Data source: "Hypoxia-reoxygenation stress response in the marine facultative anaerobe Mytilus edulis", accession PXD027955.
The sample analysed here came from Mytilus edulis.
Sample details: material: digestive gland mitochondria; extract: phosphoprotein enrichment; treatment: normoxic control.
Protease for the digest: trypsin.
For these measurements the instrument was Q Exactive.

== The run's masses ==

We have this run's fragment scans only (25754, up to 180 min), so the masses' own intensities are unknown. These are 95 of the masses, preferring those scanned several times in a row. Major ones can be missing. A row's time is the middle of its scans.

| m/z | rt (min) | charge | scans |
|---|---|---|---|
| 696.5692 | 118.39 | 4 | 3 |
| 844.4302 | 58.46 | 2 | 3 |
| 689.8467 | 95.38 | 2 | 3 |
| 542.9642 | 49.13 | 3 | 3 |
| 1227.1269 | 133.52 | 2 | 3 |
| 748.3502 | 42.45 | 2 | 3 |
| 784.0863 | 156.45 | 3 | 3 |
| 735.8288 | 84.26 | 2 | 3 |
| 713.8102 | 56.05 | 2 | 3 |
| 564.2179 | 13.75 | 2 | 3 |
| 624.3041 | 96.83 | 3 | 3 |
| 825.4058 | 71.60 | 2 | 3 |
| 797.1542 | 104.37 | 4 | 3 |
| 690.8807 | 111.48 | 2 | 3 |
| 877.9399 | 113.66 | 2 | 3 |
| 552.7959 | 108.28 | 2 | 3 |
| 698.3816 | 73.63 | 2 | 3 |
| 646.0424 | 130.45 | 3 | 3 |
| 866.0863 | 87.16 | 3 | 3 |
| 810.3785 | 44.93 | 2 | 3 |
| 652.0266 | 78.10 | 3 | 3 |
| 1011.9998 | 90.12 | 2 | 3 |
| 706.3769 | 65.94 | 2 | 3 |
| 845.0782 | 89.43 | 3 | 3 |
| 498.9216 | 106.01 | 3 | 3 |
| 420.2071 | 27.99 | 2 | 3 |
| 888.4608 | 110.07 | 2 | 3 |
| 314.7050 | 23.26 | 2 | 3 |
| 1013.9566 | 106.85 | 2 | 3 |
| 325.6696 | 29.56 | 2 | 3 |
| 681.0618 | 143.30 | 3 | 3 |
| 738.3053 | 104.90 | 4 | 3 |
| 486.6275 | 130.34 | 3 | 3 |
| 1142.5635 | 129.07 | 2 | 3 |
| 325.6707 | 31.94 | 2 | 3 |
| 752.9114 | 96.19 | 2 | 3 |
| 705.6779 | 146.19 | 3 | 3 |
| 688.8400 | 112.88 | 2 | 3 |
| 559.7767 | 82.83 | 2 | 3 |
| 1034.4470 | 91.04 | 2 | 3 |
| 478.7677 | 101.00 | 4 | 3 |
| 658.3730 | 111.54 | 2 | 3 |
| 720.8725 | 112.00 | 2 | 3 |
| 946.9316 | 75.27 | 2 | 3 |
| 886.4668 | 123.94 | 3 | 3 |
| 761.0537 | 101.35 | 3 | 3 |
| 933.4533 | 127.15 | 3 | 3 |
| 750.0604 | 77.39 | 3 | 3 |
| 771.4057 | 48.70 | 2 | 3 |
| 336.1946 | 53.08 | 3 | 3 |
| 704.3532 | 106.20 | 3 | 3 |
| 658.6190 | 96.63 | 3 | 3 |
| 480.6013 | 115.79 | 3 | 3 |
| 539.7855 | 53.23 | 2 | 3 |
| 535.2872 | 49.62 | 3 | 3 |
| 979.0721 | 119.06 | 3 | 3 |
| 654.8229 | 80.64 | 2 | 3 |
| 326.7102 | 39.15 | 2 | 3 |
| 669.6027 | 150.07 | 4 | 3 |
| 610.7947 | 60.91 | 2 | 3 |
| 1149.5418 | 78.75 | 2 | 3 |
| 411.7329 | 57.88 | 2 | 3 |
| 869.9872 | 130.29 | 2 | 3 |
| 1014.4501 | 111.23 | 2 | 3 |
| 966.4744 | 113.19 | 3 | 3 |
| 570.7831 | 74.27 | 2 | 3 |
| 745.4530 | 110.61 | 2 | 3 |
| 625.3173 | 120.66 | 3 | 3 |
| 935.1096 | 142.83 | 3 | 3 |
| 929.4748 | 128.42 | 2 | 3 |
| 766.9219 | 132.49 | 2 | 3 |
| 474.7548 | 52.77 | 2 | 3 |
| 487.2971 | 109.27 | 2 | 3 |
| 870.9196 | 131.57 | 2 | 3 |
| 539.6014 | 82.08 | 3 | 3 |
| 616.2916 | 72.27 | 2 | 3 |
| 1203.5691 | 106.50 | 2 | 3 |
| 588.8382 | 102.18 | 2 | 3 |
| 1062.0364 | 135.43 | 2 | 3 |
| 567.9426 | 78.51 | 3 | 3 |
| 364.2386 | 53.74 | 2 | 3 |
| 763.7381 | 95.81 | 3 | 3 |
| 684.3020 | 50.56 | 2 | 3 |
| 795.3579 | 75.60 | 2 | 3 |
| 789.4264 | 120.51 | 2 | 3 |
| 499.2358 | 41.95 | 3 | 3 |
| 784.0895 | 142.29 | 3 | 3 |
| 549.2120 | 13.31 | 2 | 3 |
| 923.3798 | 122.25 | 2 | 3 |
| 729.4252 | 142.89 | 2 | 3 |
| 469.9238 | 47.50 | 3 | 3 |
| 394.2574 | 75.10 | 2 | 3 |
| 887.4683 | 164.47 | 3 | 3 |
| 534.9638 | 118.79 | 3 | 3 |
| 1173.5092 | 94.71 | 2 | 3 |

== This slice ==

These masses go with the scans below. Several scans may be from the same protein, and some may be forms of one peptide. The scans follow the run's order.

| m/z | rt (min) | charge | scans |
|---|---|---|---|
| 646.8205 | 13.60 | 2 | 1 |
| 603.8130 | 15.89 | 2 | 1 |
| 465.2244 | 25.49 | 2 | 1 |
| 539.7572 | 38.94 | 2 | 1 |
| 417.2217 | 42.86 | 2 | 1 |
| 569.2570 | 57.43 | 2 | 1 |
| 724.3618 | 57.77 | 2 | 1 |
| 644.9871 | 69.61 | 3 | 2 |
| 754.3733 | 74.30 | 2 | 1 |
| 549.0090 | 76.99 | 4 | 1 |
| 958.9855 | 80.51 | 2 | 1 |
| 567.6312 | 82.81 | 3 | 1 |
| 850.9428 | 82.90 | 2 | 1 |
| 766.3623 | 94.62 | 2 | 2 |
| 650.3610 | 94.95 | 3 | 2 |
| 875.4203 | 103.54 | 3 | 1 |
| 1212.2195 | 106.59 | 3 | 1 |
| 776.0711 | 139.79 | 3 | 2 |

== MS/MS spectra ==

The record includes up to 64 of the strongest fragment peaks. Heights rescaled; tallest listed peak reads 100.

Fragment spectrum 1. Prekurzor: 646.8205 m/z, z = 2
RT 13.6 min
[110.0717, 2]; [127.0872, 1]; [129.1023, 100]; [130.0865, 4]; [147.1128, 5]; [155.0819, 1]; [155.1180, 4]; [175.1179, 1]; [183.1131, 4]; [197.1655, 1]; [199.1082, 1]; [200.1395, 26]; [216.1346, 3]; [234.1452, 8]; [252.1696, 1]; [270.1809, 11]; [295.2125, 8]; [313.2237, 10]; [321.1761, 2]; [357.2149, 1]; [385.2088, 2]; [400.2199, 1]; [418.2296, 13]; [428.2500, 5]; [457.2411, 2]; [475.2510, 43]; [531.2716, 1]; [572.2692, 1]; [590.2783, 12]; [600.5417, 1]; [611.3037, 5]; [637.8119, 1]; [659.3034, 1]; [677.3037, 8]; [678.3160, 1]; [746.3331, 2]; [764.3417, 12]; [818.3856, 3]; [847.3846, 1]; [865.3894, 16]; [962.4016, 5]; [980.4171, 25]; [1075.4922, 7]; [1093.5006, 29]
Putative peptide: AKLDTSSN[Deamidated]GPSSK (0.99)
Protein: Microtubule-associated protein futsch,Electromotor neuron-associated protein 2 (MEDL_48354, A0A8S3TQ29)
Peak identities:
127.0872	int. GP-CO
129.1023	y1-H2O
130.0865	y1-NH3
147.1128	y1
155.0819	int. GP
183.1131	b2-NH3
200.1395	b2
216.1346	y2-H2O
234.1452	y2
295.2125	b3-H2O
313.2237	b3
321.1761	y3
357.2149	int. KLD
400.2199	y4-H2O
418.2296	y4
428.2500	b4
457.2411	y5-H2O
475.2510	y5
572.2692	y6-H2O
590.2783	y6
611.3037	y12++
637.8119	prec-H2O++
659.3034	y7-H2O
677.3037	y7
746.3331	y8-H2O
764.3417	y8
818.3856	b8
847.3846	y9-H2O
865.3894	y9
962.4016	y10-H2O
980.4171	y10
1075.4922	y11-H2O
1093.5006	y11

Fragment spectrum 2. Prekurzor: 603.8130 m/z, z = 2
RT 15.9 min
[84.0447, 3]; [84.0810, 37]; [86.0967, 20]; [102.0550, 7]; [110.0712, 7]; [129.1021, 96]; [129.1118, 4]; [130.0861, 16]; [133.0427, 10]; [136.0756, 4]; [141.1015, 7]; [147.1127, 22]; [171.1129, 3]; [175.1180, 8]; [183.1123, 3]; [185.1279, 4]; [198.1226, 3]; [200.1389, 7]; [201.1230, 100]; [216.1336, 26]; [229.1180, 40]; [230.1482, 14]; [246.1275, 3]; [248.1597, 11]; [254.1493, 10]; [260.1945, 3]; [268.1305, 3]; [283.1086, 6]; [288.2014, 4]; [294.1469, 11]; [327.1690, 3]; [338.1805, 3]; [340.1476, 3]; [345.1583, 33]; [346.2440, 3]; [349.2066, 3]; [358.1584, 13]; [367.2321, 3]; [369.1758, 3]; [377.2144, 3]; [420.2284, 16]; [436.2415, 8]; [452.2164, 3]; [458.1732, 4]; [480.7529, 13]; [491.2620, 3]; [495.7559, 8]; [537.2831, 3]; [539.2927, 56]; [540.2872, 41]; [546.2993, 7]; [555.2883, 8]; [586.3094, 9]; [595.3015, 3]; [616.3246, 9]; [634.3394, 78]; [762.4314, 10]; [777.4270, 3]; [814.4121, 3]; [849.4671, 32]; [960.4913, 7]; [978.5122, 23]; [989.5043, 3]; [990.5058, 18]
Putative peptide: DLESKPTSTTK (0.99)
Protein: Microtubule-associated protein futsch,Electromotor neuron-associated protein 2 (MEDL_48354, A0A8S3TQ29)
Peak identities:
84.0447	immonium E-H2O
84.0810	immonium K-NH3
86.0967	immonium L/I
102.0550	immonium E
129.1021	y1-H2O
130.0861	y1-NH3
147.1127	y1
198.1226	int. SK-H2O
201.1230	a2
216.1336	int. SK
229.1180	b2
230.1482	y2-H2O
248.1597	y2
340.1476	b3-H2O
349.2066	y3
358.1584	b3
436.2415	y4
480.7529	y9-H2O++
537.2831	y5
546.2993	y10++
595.3015	prec-NH3++
616.3246	y6-H2O
634.3394	y6
762.4314	y7
849.4671	y8
960.4913	y9-H2O
978.5122	y9

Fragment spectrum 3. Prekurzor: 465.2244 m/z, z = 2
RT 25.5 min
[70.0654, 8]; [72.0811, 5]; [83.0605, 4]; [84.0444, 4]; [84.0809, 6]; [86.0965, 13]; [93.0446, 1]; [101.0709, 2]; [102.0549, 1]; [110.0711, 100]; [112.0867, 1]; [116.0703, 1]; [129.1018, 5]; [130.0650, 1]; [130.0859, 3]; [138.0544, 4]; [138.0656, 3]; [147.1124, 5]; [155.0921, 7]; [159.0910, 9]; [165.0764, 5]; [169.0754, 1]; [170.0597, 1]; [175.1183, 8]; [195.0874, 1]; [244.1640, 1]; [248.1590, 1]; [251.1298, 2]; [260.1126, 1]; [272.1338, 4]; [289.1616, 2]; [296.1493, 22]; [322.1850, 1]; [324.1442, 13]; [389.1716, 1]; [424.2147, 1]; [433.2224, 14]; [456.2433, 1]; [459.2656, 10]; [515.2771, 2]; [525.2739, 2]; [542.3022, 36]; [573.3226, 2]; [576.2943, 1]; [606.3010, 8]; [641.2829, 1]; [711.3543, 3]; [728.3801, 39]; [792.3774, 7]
Putative peptide: HWM[Oxidation]GLNR (0.99)
Protein: Microtubule-associated protein futsch,Electromotor neuron-associated protein 2 (MEDL_48354, A0A8S3TQ29)
Peak identities:
86.0965	immonium L/I
110.0711	immonium H
112.0867	immonium R-NH3
159.0910	immonium W
175.1183	y1
272.1338	y2-NH3
289.1616	y2
296.1493	a2
324.1442	b2
433.2224	prec-CH4SO++
459.2656	y4
542.3022	y5-CH4SO
606.3010	y5
641.2829	b5
728.3801	y6-CH4SO
792.3774	y6

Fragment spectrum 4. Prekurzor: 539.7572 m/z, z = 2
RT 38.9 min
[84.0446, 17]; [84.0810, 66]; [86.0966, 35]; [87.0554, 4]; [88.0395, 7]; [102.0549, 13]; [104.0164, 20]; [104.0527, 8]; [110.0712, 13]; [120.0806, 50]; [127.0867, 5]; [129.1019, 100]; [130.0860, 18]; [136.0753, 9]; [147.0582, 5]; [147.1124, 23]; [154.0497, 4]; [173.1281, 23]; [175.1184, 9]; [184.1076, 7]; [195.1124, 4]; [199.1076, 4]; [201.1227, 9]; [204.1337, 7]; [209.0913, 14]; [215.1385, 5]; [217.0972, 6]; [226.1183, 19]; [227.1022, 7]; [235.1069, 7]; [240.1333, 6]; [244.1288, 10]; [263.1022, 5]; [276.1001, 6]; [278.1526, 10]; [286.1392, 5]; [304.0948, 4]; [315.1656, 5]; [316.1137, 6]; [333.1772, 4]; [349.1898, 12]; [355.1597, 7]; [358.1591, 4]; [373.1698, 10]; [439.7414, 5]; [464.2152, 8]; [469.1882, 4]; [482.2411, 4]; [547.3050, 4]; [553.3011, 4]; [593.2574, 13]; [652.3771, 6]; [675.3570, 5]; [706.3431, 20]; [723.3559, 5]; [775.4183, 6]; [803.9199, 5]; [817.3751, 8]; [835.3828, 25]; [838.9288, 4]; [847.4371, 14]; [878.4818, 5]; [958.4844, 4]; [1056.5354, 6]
Putative peptide: DKEIEDAMK (0.99)
Protein: Microtubule-associated protein futsch,Electromotor neuron-associated protein 2 (MEDL_48354, A0A8S3TQ29)
Peak identities:
84.0446	immonium E-H2O
84.0810	immonium K-NH3
86.0966	immonium L/I
88.0395	a1
102.0549	immonium E
104.0527	immonium M
129.1019	y1-H2O
130.0860	y1-NH3
147.1124	y1
226.1183	b2-H2O
227.1022	b2-NH3
244.1288	b2
278.1526	y2
316.1137	int. EDA
349.1898	y3
355.1597	b3-H2O
358.1591	int. IED
373.1698	b3
464.2152	y4
482.2411	y8++
593.2574	y5
706.3431	y6
817.3751	y7-H2O
835.3828	y7

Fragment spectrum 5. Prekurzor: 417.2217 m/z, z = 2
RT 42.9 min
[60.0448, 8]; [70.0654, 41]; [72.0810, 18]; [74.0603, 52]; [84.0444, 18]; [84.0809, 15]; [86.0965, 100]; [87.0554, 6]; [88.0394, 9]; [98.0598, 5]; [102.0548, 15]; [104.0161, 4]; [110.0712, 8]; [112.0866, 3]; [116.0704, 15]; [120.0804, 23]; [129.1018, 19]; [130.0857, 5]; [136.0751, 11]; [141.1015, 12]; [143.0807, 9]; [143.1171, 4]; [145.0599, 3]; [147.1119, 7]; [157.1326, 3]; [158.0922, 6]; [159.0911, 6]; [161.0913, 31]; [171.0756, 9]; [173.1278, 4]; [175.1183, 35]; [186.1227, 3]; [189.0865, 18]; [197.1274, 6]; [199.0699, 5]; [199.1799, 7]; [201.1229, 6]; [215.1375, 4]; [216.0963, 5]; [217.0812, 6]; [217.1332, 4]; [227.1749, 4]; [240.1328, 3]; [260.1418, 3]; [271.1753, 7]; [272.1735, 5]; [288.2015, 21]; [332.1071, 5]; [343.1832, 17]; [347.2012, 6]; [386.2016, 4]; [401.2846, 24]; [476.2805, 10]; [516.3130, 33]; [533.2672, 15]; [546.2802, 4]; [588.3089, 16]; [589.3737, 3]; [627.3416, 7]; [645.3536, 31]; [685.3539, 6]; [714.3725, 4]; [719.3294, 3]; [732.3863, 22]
Putative peptide: TSEDLLR (0.99)
Protein: Microtubule-associated protein futsch,Electromotor neuron-associated protein 2 (MEDL_48354, A0A8S3TQ29)
Peak identities:
60.0448	immonium S
74.0603	a1
84.0444	immonium E-H2O
86.0965	immonium L/I
88.0394	immonium D
102.0548	immonium E
112.0866	immonium R-NH3
158.0922	y1-NH3
161.0913	a2
171.0756	b2-H2O
175.1183	y1
189.0865	b2
199.0699	int. SE-H2O
199.1799	int. LL-CO
217.0812	int. SE
227.1749	int. LL
271.1753	y2-NH3
288.2015	y2
332.1071	int. SED
401.2846	y3
516.3130	y4
627.3416	y5-H2O
645.3536	y5
714.3725	y6-H2O
732.3863	y6

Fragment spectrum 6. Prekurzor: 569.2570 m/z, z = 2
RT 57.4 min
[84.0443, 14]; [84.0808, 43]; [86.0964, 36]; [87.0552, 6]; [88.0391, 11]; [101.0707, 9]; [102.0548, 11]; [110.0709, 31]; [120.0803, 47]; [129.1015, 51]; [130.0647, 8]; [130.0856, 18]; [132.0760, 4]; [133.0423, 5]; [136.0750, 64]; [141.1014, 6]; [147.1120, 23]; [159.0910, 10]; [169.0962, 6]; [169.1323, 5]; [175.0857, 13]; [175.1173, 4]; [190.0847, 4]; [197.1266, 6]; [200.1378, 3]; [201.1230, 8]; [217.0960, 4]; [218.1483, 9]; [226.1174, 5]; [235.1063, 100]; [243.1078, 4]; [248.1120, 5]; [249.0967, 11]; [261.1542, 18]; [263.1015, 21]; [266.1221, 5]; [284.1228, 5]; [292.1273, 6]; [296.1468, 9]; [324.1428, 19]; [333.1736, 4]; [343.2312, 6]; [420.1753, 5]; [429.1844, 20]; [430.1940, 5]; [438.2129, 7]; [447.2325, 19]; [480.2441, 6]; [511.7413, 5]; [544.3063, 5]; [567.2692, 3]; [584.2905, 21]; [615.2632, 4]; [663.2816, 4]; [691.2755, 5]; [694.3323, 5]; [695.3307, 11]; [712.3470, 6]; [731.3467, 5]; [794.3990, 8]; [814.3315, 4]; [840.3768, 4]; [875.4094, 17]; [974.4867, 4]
Putative peptide: DFYQHWNK (0.99)
Protein: Microtubule-associated protein futsch,Electromotor neuron-associated protein 2 (MEDL_48354, A0A8S3TQ29)
Peak identities:
84.0443	immonium Q-NH3
84.0808	immonium K-NH3
87.0552	immonium N
88.0391	a1
101.0707	immonium Q
110.0709	immonium H
120.0803	immonium F
129.1015	y1-H2O
130.0856	y1-NH3
136.0750	immonium Y
147.1120	y1
159.0910	immonium W
235.1063	a2
261.1542	y2
263.1015	b2
266.1221	int. QH
292.1273	int. YQ
296.1468	int. HW-CO
324.1428	int. HW
429.1844	int. YQH
438.2129	y6++
447.2325	y3
511.7413	y7++
567.2692	y4-NH3
584.2905	y4
615.2632	int. YQHW
663.2816	a5
691.2755	b5
712.3470	y5
875.4094	y6

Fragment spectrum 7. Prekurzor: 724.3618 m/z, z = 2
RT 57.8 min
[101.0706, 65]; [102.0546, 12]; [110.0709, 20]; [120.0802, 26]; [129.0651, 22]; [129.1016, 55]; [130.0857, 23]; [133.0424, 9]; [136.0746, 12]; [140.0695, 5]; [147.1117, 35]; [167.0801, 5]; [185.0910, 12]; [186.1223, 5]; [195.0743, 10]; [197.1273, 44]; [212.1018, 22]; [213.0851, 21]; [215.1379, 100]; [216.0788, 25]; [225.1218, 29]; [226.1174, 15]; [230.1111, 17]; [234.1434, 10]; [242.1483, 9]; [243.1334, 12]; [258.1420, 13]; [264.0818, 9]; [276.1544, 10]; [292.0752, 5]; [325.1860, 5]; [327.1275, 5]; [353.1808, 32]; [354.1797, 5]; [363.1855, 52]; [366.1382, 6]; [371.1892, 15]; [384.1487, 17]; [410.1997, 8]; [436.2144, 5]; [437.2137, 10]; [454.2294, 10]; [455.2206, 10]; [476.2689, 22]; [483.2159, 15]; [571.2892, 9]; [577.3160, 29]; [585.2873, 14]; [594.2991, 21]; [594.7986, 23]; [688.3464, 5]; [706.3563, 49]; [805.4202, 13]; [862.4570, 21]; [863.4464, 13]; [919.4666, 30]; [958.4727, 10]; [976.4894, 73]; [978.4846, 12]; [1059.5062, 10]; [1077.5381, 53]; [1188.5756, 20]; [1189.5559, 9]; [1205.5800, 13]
Putative peptide: EIQTGGGVETLSEK (0.90)
Protein: Microtubule-associated protein futsch,Electromotor neuron-associated protein 2 (MEDL_48354, A0A8S3TQ29)
Peak identities:
101.0706	immonium Q
102.0546	a1
129.1016	y1-H2O
130.0857	y1-NH3
147.1117	y1
212.1018	int. QT-H2O
215.1379	a2
225.1218	b2-H2O
230.1111	int. QT
242.1483	int. IQ
243.1334	b2
258.1420	y2-H2O
276.1544	y2
353.1808	b3-H2O
363.1855	y3
371.1892	b3
454.2294	b4-H2O
476.2689	y4
577.3160	y5
594.2991	y12-H2O++
594.7986	y12-H2O++ iso1
688.3464	y6-H2O
706.3563	y6
805.4202	y7
862.4570	y8
919.4666	y9
958.4727	y10-H2O
976.4894	y10
1077.5381	y11
1188.5756	y12-NH3
1205.5800	y12

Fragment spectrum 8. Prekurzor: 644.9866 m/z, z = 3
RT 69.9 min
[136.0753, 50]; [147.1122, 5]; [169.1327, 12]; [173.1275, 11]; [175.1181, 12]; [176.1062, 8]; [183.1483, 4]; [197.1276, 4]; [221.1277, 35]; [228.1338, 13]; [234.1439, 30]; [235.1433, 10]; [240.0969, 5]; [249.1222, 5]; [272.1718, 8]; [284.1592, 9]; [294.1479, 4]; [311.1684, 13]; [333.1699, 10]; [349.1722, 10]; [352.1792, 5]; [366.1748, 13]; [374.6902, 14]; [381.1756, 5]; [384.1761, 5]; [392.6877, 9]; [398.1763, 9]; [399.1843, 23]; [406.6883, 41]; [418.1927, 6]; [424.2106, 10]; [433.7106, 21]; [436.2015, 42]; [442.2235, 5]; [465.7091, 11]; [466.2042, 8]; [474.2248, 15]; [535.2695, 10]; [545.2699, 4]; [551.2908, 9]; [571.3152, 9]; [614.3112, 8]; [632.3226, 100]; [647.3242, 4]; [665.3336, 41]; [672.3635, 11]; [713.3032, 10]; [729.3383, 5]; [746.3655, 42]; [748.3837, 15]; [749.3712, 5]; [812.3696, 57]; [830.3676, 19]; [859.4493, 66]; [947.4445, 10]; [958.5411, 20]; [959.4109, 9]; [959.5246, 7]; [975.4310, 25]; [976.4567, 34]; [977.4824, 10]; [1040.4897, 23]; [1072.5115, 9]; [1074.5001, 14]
Putative peptide: VGHGSLNM[Oxidation]YVLNPVSDSK (0.99)
Protein: Microtubule-associated protein futsch,Electromotor neuron-associated protein 2 (MEDL_48354, A0A8S3TQ29)
Peak identities:
136.0753	immonium Y
147.1122	y1
169.1327	int. PV-CO
197.1276	int. PV
228.1338	int. LN
234.1439	y2
284.1592	int. PVS
311.1684	int. NPV
333.1699	b7++
349.1722	y3
398.1763	b8-NH3++
399.1843	int. PVSD
406.6883	b8++
418.1927	y4-H2O
436.2015	y4
535.2695	y5
551.2908	b6
614.3112	y6-H2O
632.3226	y6
647.3242	b7-H2O
665.3336	b7
729.3383	y7-NH3
746.3655	y7
749.3712	b14++
812.3696	b8
859.4493	y8
975.4310	b9
1074.5001	b10

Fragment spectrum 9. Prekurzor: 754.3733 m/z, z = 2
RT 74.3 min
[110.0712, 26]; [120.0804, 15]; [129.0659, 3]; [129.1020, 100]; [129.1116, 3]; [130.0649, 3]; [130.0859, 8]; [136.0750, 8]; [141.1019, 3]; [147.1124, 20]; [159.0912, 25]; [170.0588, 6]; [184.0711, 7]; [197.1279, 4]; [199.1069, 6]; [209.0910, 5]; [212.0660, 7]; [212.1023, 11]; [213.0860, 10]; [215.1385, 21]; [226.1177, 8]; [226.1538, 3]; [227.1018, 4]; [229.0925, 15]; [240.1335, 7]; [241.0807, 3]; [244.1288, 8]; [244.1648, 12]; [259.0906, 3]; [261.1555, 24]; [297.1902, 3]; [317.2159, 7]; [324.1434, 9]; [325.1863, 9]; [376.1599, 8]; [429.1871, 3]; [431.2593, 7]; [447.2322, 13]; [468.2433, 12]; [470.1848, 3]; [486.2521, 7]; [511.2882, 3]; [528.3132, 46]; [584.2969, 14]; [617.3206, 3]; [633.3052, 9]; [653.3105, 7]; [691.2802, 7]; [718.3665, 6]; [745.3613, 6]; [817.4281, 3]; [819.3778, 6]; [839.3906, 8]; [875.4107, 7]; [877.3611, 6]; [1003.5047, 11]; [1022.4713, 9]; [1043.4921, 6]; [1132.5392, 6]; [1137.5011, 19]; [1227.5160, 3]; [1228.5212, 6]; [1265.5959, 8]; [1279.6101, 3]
Compared with scan 6, the neutral mass is about 370.23 Da heavier. Recurring here: scan 6's y1, y2, y3, y4 and y6.
Putative peptide: ELKDFYQHWNK (0.99)
Protein: Microtubule-associated protein futsch,Electromotor neuron-associated protein 2 (MEDL_48354, A0A8S3TQ29)
Peak identities:
110.0712	immonium H
120.0804	immonium F
129.1020	y1-H2O
130.0859	y1-NH3
136.0750	immonium Y
147.1124	y1
159.0912	immonium W
215.1385	a2
244.1288	y2-NH3
261.1555	y2
324.1434	int. HW
429.1871	int. YQH
447.2322	y3
468.2433	b4-H2O
486.2521	b4
584.2969	y4
633.3052	y9++
745.3613	prec-H2O++
875.4107	y6
1022.4713	y7
1043.4921	b8-H2O
1137.5011	y8
1265.5959	y9

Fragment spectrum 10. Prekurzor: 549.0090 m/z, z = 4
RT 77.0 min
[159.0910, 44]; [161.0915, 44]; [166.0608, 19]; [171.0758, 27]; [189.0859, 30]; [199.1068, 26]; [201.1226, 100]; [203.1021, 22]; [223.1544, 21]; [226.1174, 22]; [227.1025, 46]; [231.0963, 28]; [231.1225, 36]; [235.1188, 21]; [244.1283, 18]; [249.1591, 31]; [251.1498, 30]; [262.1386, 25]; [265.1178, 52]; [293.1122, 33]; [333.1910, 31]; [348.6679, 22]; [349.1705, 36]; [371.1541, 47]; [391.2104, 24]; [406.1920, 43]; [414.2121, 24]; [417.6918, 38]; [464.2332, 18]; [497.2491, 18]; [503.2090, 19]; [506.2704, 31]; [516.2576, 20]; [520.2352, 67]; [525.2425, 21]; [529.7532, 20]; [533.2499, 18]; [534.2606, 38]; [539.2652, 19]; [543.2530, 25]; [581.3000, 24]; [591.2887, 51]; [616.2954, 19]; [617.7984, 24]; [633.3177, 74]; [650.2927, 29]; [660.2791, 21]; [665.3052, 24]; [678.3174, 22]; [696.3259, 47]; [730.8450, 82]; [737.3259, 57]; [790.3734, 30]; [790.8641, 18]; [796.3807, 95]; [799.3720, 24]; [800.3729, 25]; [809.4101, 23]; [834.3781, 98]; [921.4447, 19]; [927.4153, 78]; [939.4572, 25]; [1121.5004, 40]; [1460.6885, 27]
Putative peptide: STEYIHPEIGHMYLNGSDK as its M+2 isotope (0.99)
Protein: Microtubule-associated protein futsch,Electromotor neuron-associated protein 2 (MEDL_48354, A0A8S3TQ29)
Peak identities:
161.0915	a2
171.0758	b2-H2O
189.0859	b2
244.1283	y2-H2O
262.1386	y2
349.1705	y3
406.1920	y4
414.2121	int. YIH
503.2090	y5-NH3
520.2352	y5
533.2499	y14+++
543.2530	int. EYIH
616.2954	y6-NH3
617.7984	y11++
633.3177	y6
665.3052	int. PEIGHM
730.8450	y13++
790.3734	y14-H2O++
790.8641	y14-NH3++
796.3807	y7
799.3720	y14++
927.4153	y8
1121.5004	y10
1460.6885	y13

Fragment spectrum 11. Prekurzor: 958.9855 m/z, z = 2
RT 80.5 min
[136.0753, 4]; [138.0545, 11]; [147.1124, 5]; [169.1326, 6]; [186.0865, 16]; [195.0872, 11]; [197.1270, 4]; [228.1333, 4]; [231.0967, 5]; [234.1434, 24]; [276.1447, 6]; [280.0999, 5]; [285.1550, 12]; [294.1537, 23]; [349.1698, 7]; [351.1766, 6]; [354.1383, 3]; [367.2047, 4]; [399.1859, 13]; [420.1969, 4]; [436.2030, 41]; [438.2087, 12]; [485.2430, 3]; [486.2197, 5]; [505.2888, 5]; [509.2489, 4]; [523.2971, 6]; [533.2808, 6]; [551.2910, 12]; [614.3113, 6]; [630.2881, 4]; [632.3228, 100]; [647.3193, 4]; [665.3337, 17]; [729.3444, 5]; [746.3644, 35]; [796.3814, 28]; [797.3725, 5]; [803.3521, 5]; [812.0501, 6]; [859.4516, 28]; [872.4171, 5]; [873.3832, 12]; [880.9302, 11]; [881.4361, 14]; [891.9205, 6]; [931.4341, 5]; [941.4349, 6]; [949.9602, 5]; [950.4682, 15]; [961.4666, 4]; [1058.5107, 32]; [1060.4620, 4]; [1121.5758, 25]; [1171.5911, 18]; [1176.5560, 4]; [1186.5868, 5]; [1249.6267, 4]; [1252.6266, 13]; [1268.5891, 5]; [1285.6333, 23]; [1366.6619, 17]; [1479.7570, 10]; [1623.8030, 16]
Compared with scan 8, the neutral mass is about 15.98 Da lighter. The peaks in common include that scan's b7, y1, y2, y3, y4, y6, y7 and y8. Moved by the same mass: scan 8's b8 to 796.3814, b10 to 1058.5107.
Putative peptide: VGHGSLNMYVLNPVSDSK (0.99)
Protein: Microtubule-associated protein futsch,Electromotor neuron-associated protein 2 (MEDL_48354, A0A8S3TQ29)
Peak identities:
136.0753	immonium Y
147.1124	y1
169.1326	int. PV-CO
195.0872	int. GH
197.1270	int. PV
228.1333	int. LN
234.1434	y2
276.1447	b3-H2O
294.1537	b3
349.1698	y3
351.1766	b4
399.1859	int. PVSD
420.1969	b5-H2O
436.2030	y4
438.2087	b5
486.2197	int. PVSDS
523.2971	a6
533.2808	b6-H2O
551.2910	b6
614.3113	y6-H2O
632.3228	y6
647.3193	b7-H2O
665.3337	b7
729.3444	y7-NH3
746.3644	y7
796.3814	b8
859.4516	y8
872.4171	y16-NH3++
880.9302	y16++
881.4361	y16++ iso1
941.4349	b9-H2O
949.9602	prec-H2O++
950.4682	prec-NH3++
1058.5107	b10
1121.5758	y10
1171.5911	b11
1252.6266	y11
1268.5891	b12-NH3
1285.6333	b12
1366.6619	y12
1479.7570	y13
1623.8030	y15

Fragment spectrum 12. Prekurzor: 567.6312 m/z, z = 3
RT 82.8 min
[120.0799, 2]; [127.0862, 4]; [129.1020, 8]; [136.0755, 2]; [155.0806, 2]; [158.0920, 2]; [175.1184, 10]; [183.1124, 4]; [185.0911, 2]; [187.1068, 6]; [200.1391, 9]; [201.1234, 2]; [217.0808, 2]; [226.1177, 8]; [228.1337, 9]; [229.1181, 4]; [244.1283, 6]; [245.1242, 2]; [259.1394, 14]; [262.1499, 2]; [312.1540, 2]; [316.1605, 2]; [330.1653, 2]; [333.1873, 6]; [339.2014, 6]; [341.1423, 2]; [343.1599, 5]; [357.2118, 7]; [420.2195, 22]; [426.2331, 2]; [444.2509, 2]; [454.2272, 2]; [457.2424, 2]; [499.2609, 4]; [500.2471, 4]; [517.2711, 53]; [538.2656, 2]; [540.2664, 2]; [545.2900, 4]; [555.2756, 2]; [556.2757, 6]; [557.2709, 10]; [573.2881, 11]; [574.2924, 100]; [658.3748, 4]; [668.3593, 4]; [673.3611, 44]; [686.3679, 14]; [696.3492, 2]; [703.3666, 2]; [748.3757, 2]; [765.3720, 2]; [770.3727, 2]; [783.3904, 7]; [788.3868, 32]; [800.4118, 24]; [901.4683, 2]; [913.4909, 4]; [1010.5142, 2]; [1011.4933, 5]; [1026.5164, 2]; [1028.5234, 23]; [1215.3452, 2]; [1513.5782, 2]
Putative peptide: DKLSELNIDVGPSASR (0.98)
Protein: Microtubule-associated protein futsch,Electromotor neuron-associated protein 2 (MEDL_48354, A0A8S3TQ29)
Peak identities:
127.0862	int. GP-CO
155.0806	int. GP
158.0920	y1-NH3
175.1184	y1
183.1124	int. LS-H2O
185.0911	int. PS
200.1391	int. LN-CO
201.1234	int. LS
217.0808	int. SE
226.1177	b2-H2O
228.1337	int. LN
229.1181	int. ID
244.1283	b2
245.1242	y2-NH3
259.1394	y5++
262.1499	y2
312.1540	int. LSE-H2O
316.1605	y3-NH3
330.1653	int. LSE
333.1873	y3
339.2014	b3-H2O
343.1599	int. NID
357.2118	b3
420.2195	y4
426.2331	b4-H2O
499.2609	y5-H2O
500.2471	y5-NH3
517.2711	y5
545.2900	a5
555.2756	b5-H2O
557.2709	y6-NH3
573.2881	b5
574.2924	y6
658.3748	a6
668.3593	b6-H2O
673.3611	y7
686.3679	b6
770.3727	y8-H2O
783.3904	b7-NH3
788.3868	y8
800.4118	b7
901.4683	y9
913.4909	b8
1010.5142	b9-H2O
1011.4933	b9-NH3
1028.5234	b9

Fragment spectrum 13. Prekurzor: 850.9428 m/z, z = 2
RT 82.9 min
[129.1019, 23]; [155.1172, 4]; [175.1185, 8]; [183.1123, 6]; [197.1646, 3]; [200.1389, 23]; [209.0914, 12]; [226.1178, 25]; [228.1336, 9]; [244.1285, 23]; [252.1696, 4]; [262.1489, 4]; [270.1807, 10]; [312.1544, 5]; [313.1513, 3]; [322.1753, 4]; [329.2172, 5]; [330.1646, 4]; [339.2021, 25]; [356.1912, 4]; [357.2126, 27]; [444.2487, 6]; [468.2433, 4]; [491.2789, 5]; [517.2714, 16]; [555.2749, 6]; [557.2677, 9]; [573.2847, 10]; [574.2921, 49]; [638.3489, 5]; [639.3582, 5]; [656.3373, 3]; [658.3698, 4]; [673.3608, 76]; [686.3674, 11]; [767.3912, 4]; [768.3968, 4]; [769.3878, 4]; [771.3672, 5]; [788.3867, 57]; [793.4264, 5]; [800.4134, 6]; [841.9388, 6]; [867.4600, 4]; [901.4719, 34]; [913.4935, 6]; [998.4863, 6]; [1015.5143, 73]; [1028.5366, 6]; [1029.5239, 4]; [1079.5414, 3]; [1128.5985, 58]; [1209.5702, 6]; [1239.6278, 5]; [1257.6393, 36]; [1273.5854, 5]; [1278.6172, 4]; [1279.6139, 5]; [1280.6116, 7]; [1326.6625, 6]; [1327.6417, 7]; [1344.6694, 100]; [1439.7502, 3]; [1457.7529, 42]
Same neutral mass as scan 12, at another charge and at about the same time. Recurring here: scan 12's b8, y1, y2, y5, y6, y7, y8 and y9.
Putative peptide: DKLSELNIDVGPSASR (0.99)
Protein: Microtubule-associated protein futsch,Electromotor neuron-associated protein 2 (MEDL_48354, A0A8S3TQ29)
Peak identities:
175.1185	y1
226.1178	b2-H2O
244.1285	b2
262.1489	y2
312.1544	int. LSE-H2O
313.1513	int. GPSA
329.2172	a3
330.1646	int. LSE
339.2021	b3-H2O
357.2126	b3
444.2487	b4
517.2714	y5
555.2749	b5-H2O
557.2677	y6-NH3
573.2847	b5
574.2921	y6
656.3373	y7-NH3
673.3608	y7
686.3674	b6
771.3672	y8-NH3
788.3867	y8
793.4264	y15++
800.4134	b7
841.9388	prec-H2O++
901.4719	y9
913.4935	b8
998.4863	y10-NH3
1015.5143	y10
1128.5985	y11
1239.6278	y12-H2O
1257.6393	y12
1326.6625	y13-H2O
1327.6417	y13-NH3
1344.6694	y13
1457.7529	y14
Likely co-fragmented peptide: NIQAEEM[Oxidation]VEFSSGLK (2+, m/z 849.41): b2 228.1336, b3 356.1912, y5 491.2789, y6 638.3489, y7 767.3912

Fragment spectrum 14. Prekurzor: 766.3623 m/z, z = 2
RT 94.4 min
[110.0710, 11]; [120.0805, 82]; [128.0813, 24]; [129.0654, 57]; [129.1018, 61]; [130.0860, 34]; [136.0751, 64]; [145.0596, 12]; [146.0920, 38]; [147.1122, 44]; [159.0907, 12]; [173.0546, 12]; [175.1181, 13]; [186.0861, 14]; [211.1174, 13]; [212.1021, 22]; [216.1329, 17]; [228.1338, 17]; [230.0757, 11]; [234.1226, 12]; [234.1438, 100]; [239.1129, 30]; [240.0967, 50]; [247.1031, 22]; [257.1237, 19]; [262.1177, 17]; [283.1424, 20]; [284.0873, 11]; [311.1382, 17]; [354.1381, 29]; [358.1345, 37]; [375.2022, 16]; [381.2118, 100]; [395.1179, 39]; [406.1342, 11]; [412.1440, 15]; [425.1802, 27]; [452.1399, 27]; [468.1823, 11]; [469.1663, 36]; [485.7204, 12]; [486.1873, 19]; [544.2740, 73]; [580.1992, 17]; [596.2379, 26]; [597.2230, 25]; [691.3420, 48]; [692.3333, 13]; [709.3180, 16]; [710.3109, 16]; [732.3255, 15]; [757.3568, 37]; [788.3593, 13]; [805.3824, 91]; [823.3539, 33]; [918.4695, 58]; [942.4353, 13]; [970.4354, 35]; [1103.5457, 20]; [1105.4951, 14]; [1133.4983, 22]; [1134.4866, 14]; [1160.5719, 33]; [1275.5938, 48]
Putative peptide: QQN[Deamidated]GGQINFYFSK (0.99)
Protein: Microtubule-associated protein futsch,Electromotor neuron-associated protein 2 (MEDL_48354, A0A8S3TQ29)
Peak identities:
120.0805	immonium F
129.1018	y1-H2O
130.0860	y1-NH3
136.0751	immonium Y
145.0596	int. N[Deamidated]G-CO
147.1122	y1
173.0546	int. N[Deamidated]G
186.0861	int. GQ
216.1329	y2-H2O
228.1338	int. IN
230.0757	int. N[Deamidated]GG
234.1226	int. NF-CO
234.1438	y2
239.1129	b2-H2O
240.0967	b2-NH3
257.1237	b2
262.1177	int. NF
283.1424	int. FY-CO
311.1382	int. FY
354.1381	b3-H2O
358.1345	int. QN[Deamidated]GG
375.2022	int. INF
381.2118	y3
412.1440	b4-NH3
425.1802	int. NFY
468.1823	b5-H2O
469.1663	b5-NH3
486.1873	b5
544.2740	y4
596.2379	b6-H2O
597.2230	b6-NH3
691.3420	y5
709.3180	b7-H2O
710.3109	b7-NH3
757.3568	prec-H2O++
788.3593	y6-NH3
805.3824	y6
918.4695	y7
970.4354	b9-H2O
1103.5457	y9
1133.4983	b10-H2O
1134.4866	b10-NH3
1160.5719	y10
1275.5938	y11

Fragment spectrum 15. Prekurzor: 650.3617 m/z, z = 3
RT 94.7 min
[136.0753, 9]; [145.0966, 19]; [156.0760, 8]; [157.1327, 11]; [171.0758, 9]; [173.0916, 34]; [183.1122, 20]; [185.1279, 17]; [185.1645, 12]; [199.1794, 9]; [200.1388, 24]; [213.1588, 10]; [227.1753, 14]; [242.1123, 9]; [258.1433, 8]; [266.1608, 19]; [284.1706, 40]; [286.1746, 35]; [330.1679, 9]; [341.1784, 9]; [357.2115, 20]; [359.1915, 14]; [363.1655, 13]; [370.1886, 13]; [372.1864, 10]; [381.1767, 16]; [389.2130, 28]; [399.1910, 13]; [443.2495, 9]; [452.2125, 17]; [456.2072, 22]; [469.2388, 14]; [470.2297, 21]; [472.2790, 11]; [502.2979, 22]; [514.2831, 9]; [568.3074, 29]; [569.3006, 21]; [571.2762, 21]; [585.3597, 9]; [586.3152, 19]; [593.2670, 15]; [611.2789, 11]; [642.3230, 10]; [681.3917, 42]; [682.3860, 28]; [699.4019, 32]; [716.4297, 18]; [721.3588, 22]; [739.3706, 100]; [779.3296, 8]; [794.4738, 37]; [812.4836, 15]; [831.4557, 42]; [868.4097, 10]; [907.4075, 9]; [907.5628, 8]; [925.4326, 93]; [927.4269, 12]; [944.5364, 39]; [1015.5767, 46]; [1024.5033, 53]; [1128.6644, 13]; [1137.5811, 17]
Putative peptide: QVSTAVLLIVGEPATADHK (0.99)
Protein: Microtubule-associated protein futsch,Electromotor neuron-associated protein 2 (MEDL_48354, A0A8S3TQ29)
Peak identities:
185.1645	int. VL-CO
199.1794	int. LL-CO
200.1388	a2
213.1588	int. VL
227.1753	int. LL
266.1608	y2-H2O
284.1706	y2
341.1784	int. PATA
359.1915	int. VSTA
370.1886	y7++
399.1910	y3
456.2072	int. PATAD
469.2388	b5-H2O
470.2297	y4
568.3074	b6-H2O
569.3006	y11++
571.2762	y5
586.3152	b6
593.2670	int. PATADH
642.3230	y6
681.3917	b7-H2O
682.3860	y13++
699.4019	b7
721.3588	y7-H2O
739.3706	y7
794.4738	b8-H2O
812.4836	b8
868.4097	y8
907.5628	b9-H2O
925.4326	y9
1024.5033	y10
1137.5811	y11
Likely co-fragmented peptide: TAIAIDTIINQK (2+, m/z 650.88): b2 173.0916, b3 286.1746, b4 357.2115, y3 389.2130, y4 502.2979, y6 716.4297, y7 831.4557, y8 944.5364, y9 1015.5767, y10 1128.6644

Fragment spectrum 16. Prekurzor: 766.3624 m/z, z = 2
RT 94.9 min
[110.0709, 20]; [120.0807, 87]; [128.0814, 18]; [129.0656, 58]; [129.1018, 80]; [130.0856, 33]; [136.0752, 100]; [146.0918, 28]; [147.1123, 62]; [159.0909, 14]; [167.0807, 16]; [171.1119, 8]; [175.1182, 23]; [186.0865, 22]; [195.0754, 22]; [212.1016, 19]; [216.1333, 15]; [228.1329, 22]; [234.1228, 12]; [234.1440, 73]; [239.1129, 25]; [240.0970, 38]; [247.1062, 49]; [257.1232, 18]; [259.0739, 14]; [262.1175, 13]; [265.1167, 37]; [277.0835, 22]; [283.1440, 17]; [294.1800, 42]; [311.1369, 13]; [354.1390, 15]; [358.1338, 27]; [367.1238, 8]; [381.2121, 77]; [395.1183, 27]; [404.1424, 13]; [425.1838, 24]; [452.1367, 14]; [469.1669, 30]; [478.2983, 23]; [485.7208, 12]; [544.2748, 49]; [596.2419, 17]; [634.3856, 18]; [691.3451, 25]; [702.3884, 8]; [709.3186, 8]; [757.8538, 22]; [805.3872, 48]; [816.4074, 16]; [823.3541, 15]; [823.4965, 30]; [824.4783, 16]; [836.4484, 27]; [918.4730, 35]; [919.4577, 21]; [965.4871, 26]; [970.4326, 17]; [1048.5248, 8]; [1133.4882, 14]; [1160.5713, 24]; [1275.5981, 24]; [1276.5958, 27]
The same precursor as scan 14. Shared peaks include scan 14's y2, y3, y4, y5, y6, y7, y10 and y11.
Putative peptide: QQN[Deamidated]GGQINFYFSK (0.99)
Protein: Microtubule-associated protein futsch,Electromotor neuron-associated protein 2 (MEDL_48354, A0A8S3TQ29)
Peak identities:
120.0807	immonium F
129.1018	y1-H2O
130.0856	y1-NH3
136.0752	immonium Y
147.1123	y1
186.0865	int. GQ
216.1333	y2-H2O
228.1329	int. IN
234.1228	int. NF-CO
234.1440	y2
239.1129	b2-H2O
240.0970	b2-NH3
257.1232	b2
262.1175	int. NF
283.1440	int. FY-CO
311.1369	int. FY
354.1390	b3-H2O
358.1338	int. QN[Deamidated]GG
381.2121	y3
425.1838	int. NFY
469.1669	b5-NH3
544.2748	y4
596.2419	b6-H2O
691.3451	y5
709.3186	b7-H2O
757.8538	prec-NH3++
805.3872	y6
918.4730	y7
970.4326	b9-H2O
1133.4882	b10-H2O
1160.5713	y10
1275.5981	y11
1276.5958	y11 iso1

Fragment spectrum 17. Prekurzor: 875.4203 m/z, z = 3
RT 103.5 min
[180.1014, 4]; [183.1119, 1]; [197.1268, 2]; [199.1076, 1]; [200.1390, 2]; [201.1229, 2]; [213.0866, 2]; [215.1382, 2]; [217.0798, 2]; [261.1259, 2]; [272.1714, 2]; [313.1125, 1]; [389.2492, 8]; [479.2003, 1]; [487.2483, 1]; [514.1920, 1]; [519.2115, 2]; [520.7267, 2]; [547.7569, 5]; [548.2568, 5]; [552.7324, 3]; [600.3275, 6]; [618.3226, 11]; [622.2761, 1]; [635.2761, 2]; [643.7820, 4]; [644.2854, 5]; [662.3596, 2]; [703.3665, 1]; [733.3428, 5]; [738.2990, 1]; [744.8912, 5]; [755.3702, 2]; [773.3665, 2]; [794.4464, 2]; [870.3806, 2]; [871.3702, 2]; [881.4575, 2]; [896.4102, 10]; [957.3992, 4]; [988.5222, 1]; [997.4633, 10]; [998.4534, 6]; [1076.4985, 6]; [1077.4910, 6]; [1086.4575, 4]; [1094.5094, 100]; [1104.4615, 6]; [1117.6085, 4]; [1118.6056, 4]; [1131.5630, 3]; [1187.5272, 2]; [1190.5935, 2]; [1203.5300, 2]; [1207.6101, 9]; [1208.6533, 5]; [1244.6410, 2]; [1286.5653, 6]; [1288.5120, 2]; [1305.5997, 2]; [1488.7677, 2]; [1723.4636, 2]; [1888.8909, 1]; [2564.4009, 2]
Putative peptide: ETWDNKNSEVTLIPTYDNDTLR (0.90)
Protein: Microtubule-associated protein futsch,Electromotor neuron-associated protein 2 (MEDL_48354, A0A8S3TQ29)
Peak identities:
183.1119	int. VT-H2O
197.1268	int. TL-H2O
199.1076	int. PT
201.1229	int. VT
213.0866	b2-H2O
215.1382	int. TL
217.0798	int. SE
389.2492	y3
479.2003	b8-H2O++
487.2483	y4-NH3
514.1920	b4-H2O
547.7569	y9++
548.2568	y9++ iso1
552.7324	b9++
618.3226	y5
643.7820	b11-H2O++
644.2854	b11-NH3++
733.3428	y6
870.3806	b7-H2O
871.3702	b7-NH3
896.4102	y7
957.3992	b8-H2O
997.4633	y8
1076.4985	y9-H2O
1077.4910	y9-NH3
1086.4575	b9-H2O
1094.5094	y9
1104.4615	b9
1203.5300	b10
1207.6101	y10
1286.5653	b11-H2O

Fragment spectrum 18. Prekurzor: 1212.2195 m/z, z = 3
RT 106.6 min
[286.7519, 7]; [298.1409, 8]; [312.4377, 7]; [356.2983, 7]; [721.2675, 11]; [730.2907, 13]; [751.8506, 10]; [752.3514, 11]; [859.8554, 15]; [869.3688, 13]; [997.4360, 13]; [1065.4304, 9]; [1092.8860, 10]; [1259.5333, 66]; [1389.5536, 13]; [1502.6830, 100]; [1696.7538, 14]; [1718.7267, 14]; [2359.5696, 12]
Putative peptide: ESLDGTHEQYNDSLEVSNIPEAFEKDETPDPK as its M+1 isotope (0.60)
Protein: Microtubule-associated protein futsch,Electromotor neuron-associated protein 2 (MEDL_48354, A0A8S3TQ29), if the peptide is right
Peak identities:
298.1409	int. PEA
730.2907	b13-NH3++
751.8506	y13++
752.3514	y13++ iso1
859.8554	b15++
869.3688	b8
997.4360	b9
1389.5536	b12
1502.6830	y13
1718.7267	b15

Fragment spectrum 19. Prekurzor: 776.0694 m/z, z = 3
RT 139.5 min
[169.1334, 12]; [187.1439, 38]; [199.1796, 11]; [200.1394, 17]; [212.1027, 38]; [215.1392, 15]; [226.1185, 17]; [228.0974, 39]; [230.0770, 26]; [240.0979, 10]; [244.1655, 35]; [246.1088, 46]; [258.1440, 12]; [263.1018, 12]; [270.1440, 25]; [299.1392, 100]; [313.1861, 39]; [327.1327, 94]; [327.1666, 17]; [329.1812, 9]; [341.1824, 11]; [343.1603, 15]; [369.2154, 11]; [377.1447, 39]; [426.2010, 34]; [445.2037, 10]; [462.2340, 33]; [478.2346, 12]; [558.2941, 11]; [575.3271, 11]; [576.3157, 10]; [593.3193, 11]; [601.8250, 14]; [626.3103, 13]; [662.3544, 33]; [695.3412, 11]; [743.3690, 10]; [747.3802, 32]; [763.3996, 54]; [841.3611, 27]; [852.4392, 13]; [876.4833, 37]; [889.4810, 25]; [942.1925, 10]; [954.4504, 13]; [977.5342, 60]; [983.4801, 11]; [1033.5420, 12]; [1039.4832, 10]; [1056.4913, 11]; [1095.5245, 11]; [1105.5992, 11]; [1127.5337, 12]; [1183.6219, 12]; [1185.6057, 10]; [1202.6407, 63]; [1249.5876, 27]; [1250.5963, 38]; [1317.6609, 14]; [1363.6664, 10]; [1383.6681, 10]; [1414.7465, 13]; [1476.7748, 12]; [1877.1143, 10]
Putative peptide: YYVLSSLSPNPQTLTALMEAK (0.99)
Protein: Microtubule-associated protein futsch,Electromotor neuron-associated protein 2 (MEDL_48354, A0A8S3TQ29)
Peak identities:
200.1394	y2-H2O
299.1392	a2
327.1327	b2
327.1666	int. PQT
329.1812	y3-H2O
426.2010	b3
478.2346	y4
601.8250	y11++
626.3103	b5
662.3544	y6
695.3412	b6-H2O
763.3996	y7
876.4833	y8
977.5342	y9
1105.5992	y10
1185.6057	y11-NH3
1202.6407	y11

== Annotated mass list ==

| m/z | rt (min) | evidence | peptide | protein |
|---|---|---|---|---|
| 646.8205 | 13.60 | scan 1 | AKLDTSSN[Deamidated]GPSSK | Microtubule-associated protein futsch,Electromotor neuron-associated protein 2 (A0A8S3TQ29) |
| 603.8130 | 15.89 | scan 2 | DLESKPTSTTK | Microtubule-associated protein futsch,Electromotor neuron-associated protein 2 (A0A8S3TQ29) |
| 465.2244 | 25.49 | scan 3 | HWM[Oxidation]GLNR | Microtubule-associated protein futsch,Electromotor neuron-associated protein 2 (A0A8S3TQ29) |
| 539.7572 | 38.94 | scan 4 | DKEIEDAMK | Microtubule-associated protein futsch,Electromotor neuron-associated protein 2 (A0A8S3TQ29) |
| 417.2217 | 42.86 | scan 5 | TSEDLLR | Microtubule-associated protein futsch,Electromotor neuron-associated protein 2 (A0A8S3TQ29) |
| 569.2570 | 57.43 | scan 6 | DFYQHWNK | Microtubule-associated protein futsch,Electromotor neuron-associated protein 2 (A0A8S3TQ29) |
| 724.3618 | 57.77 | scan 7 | EIQTGGGVETLSEK | Microtubule-associated protein futsch,Electromotor neuron-associated protein 2 (A0A8S3TQ29) |
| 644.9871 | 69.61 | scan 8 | VGHGSLNM[Oxidation]YVLNPVSDSK | Microtubule-associated protein futsch,Electromotor neuron-associated protein 2 (A0A8S3TQ29) |
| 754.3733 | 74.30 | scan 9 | ELKDFYQHWNK | Microtubule-associated protein futsch,Electromotor neuron-associated protein 2 (A0A8S3TQ29) |
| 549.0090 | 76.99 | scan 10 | STEYIHPEIGHMYLNGSDK as its M+2 isotope | Microtubule-associated protein futsch,Electromotor neuron-associated protein 2 (A0A8S3TQ29) |
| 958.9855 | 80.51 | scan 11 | VGHGSLNMYVLNPVSDSK | Microtubule-associated protein futsch,Electromotor neuron-associated protein 2 (A0A8S3TQ29) |
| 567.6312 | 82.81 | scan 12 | DKLSELNIDVGPSASR | Microtubule-associated protein futsch,Electromotor neuron-associated protein 2 (A0A8S3TQ29) |
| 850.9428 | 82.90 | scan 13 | DKLSELNIDVGPSASR | Microtubule-associated protein futsch,Electromotor neuron-associated protein 2 (A0A8S3TQ29) |
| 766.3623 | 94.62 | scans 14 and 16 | QQN[Deamidated]GGQINFYFSK | Microtubule-associated protein futsch,Electromotor neuron-associated protein 2 (A0A8S3TQ29) |
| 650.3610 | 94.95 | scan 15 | QVSTAVLLIVGEPATADHK | Microtubule-associated protein futsch,Electromotor neuron-associated protein 2 (A0A8S3TQ29) |
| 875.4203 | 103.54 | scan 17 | ETWDNKNSEVTLIPTYDNDTLR | Microtubule-associated protein futsch,Electromotor neuron-associated protein 2 (A0A8S3TQ29) |
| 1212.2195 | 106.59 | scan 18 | ESLDGTHEQYNDSLEVSNIPEAFEKDETPDPK as its M+1 isotope (uncertain) | Microtubule-associated protein futsch,Electromotor neuron-associated protein 2 (A0A8S3TQ29), if the peptide is right |
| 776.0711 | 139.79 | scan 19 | YYVLSSLSPNPQTLTALMEAK | Microtubule-associated protein futsch,Electromotor neuron-associated protein 2 (A0A8S3TQ29) |

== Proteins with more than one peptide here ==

- Scans 1, 2, 3, 4, 5, 6, 7, 8, 9, 10, 11, 12, 13, 14, 15, 16, 17 and 19: 15 peptides of Microtubule-associated protein futsch,Electromotor neuron-associated protein 2 (MEDL_48354, A0A8S3TQ29). These scans cover residues 17-35, 148-169, 219-225, 306-324, 384-412, 482-492, 1075-1088, 1239-1251 and 1329-1394 of its 1413 residues. Scan 18 may belong here too.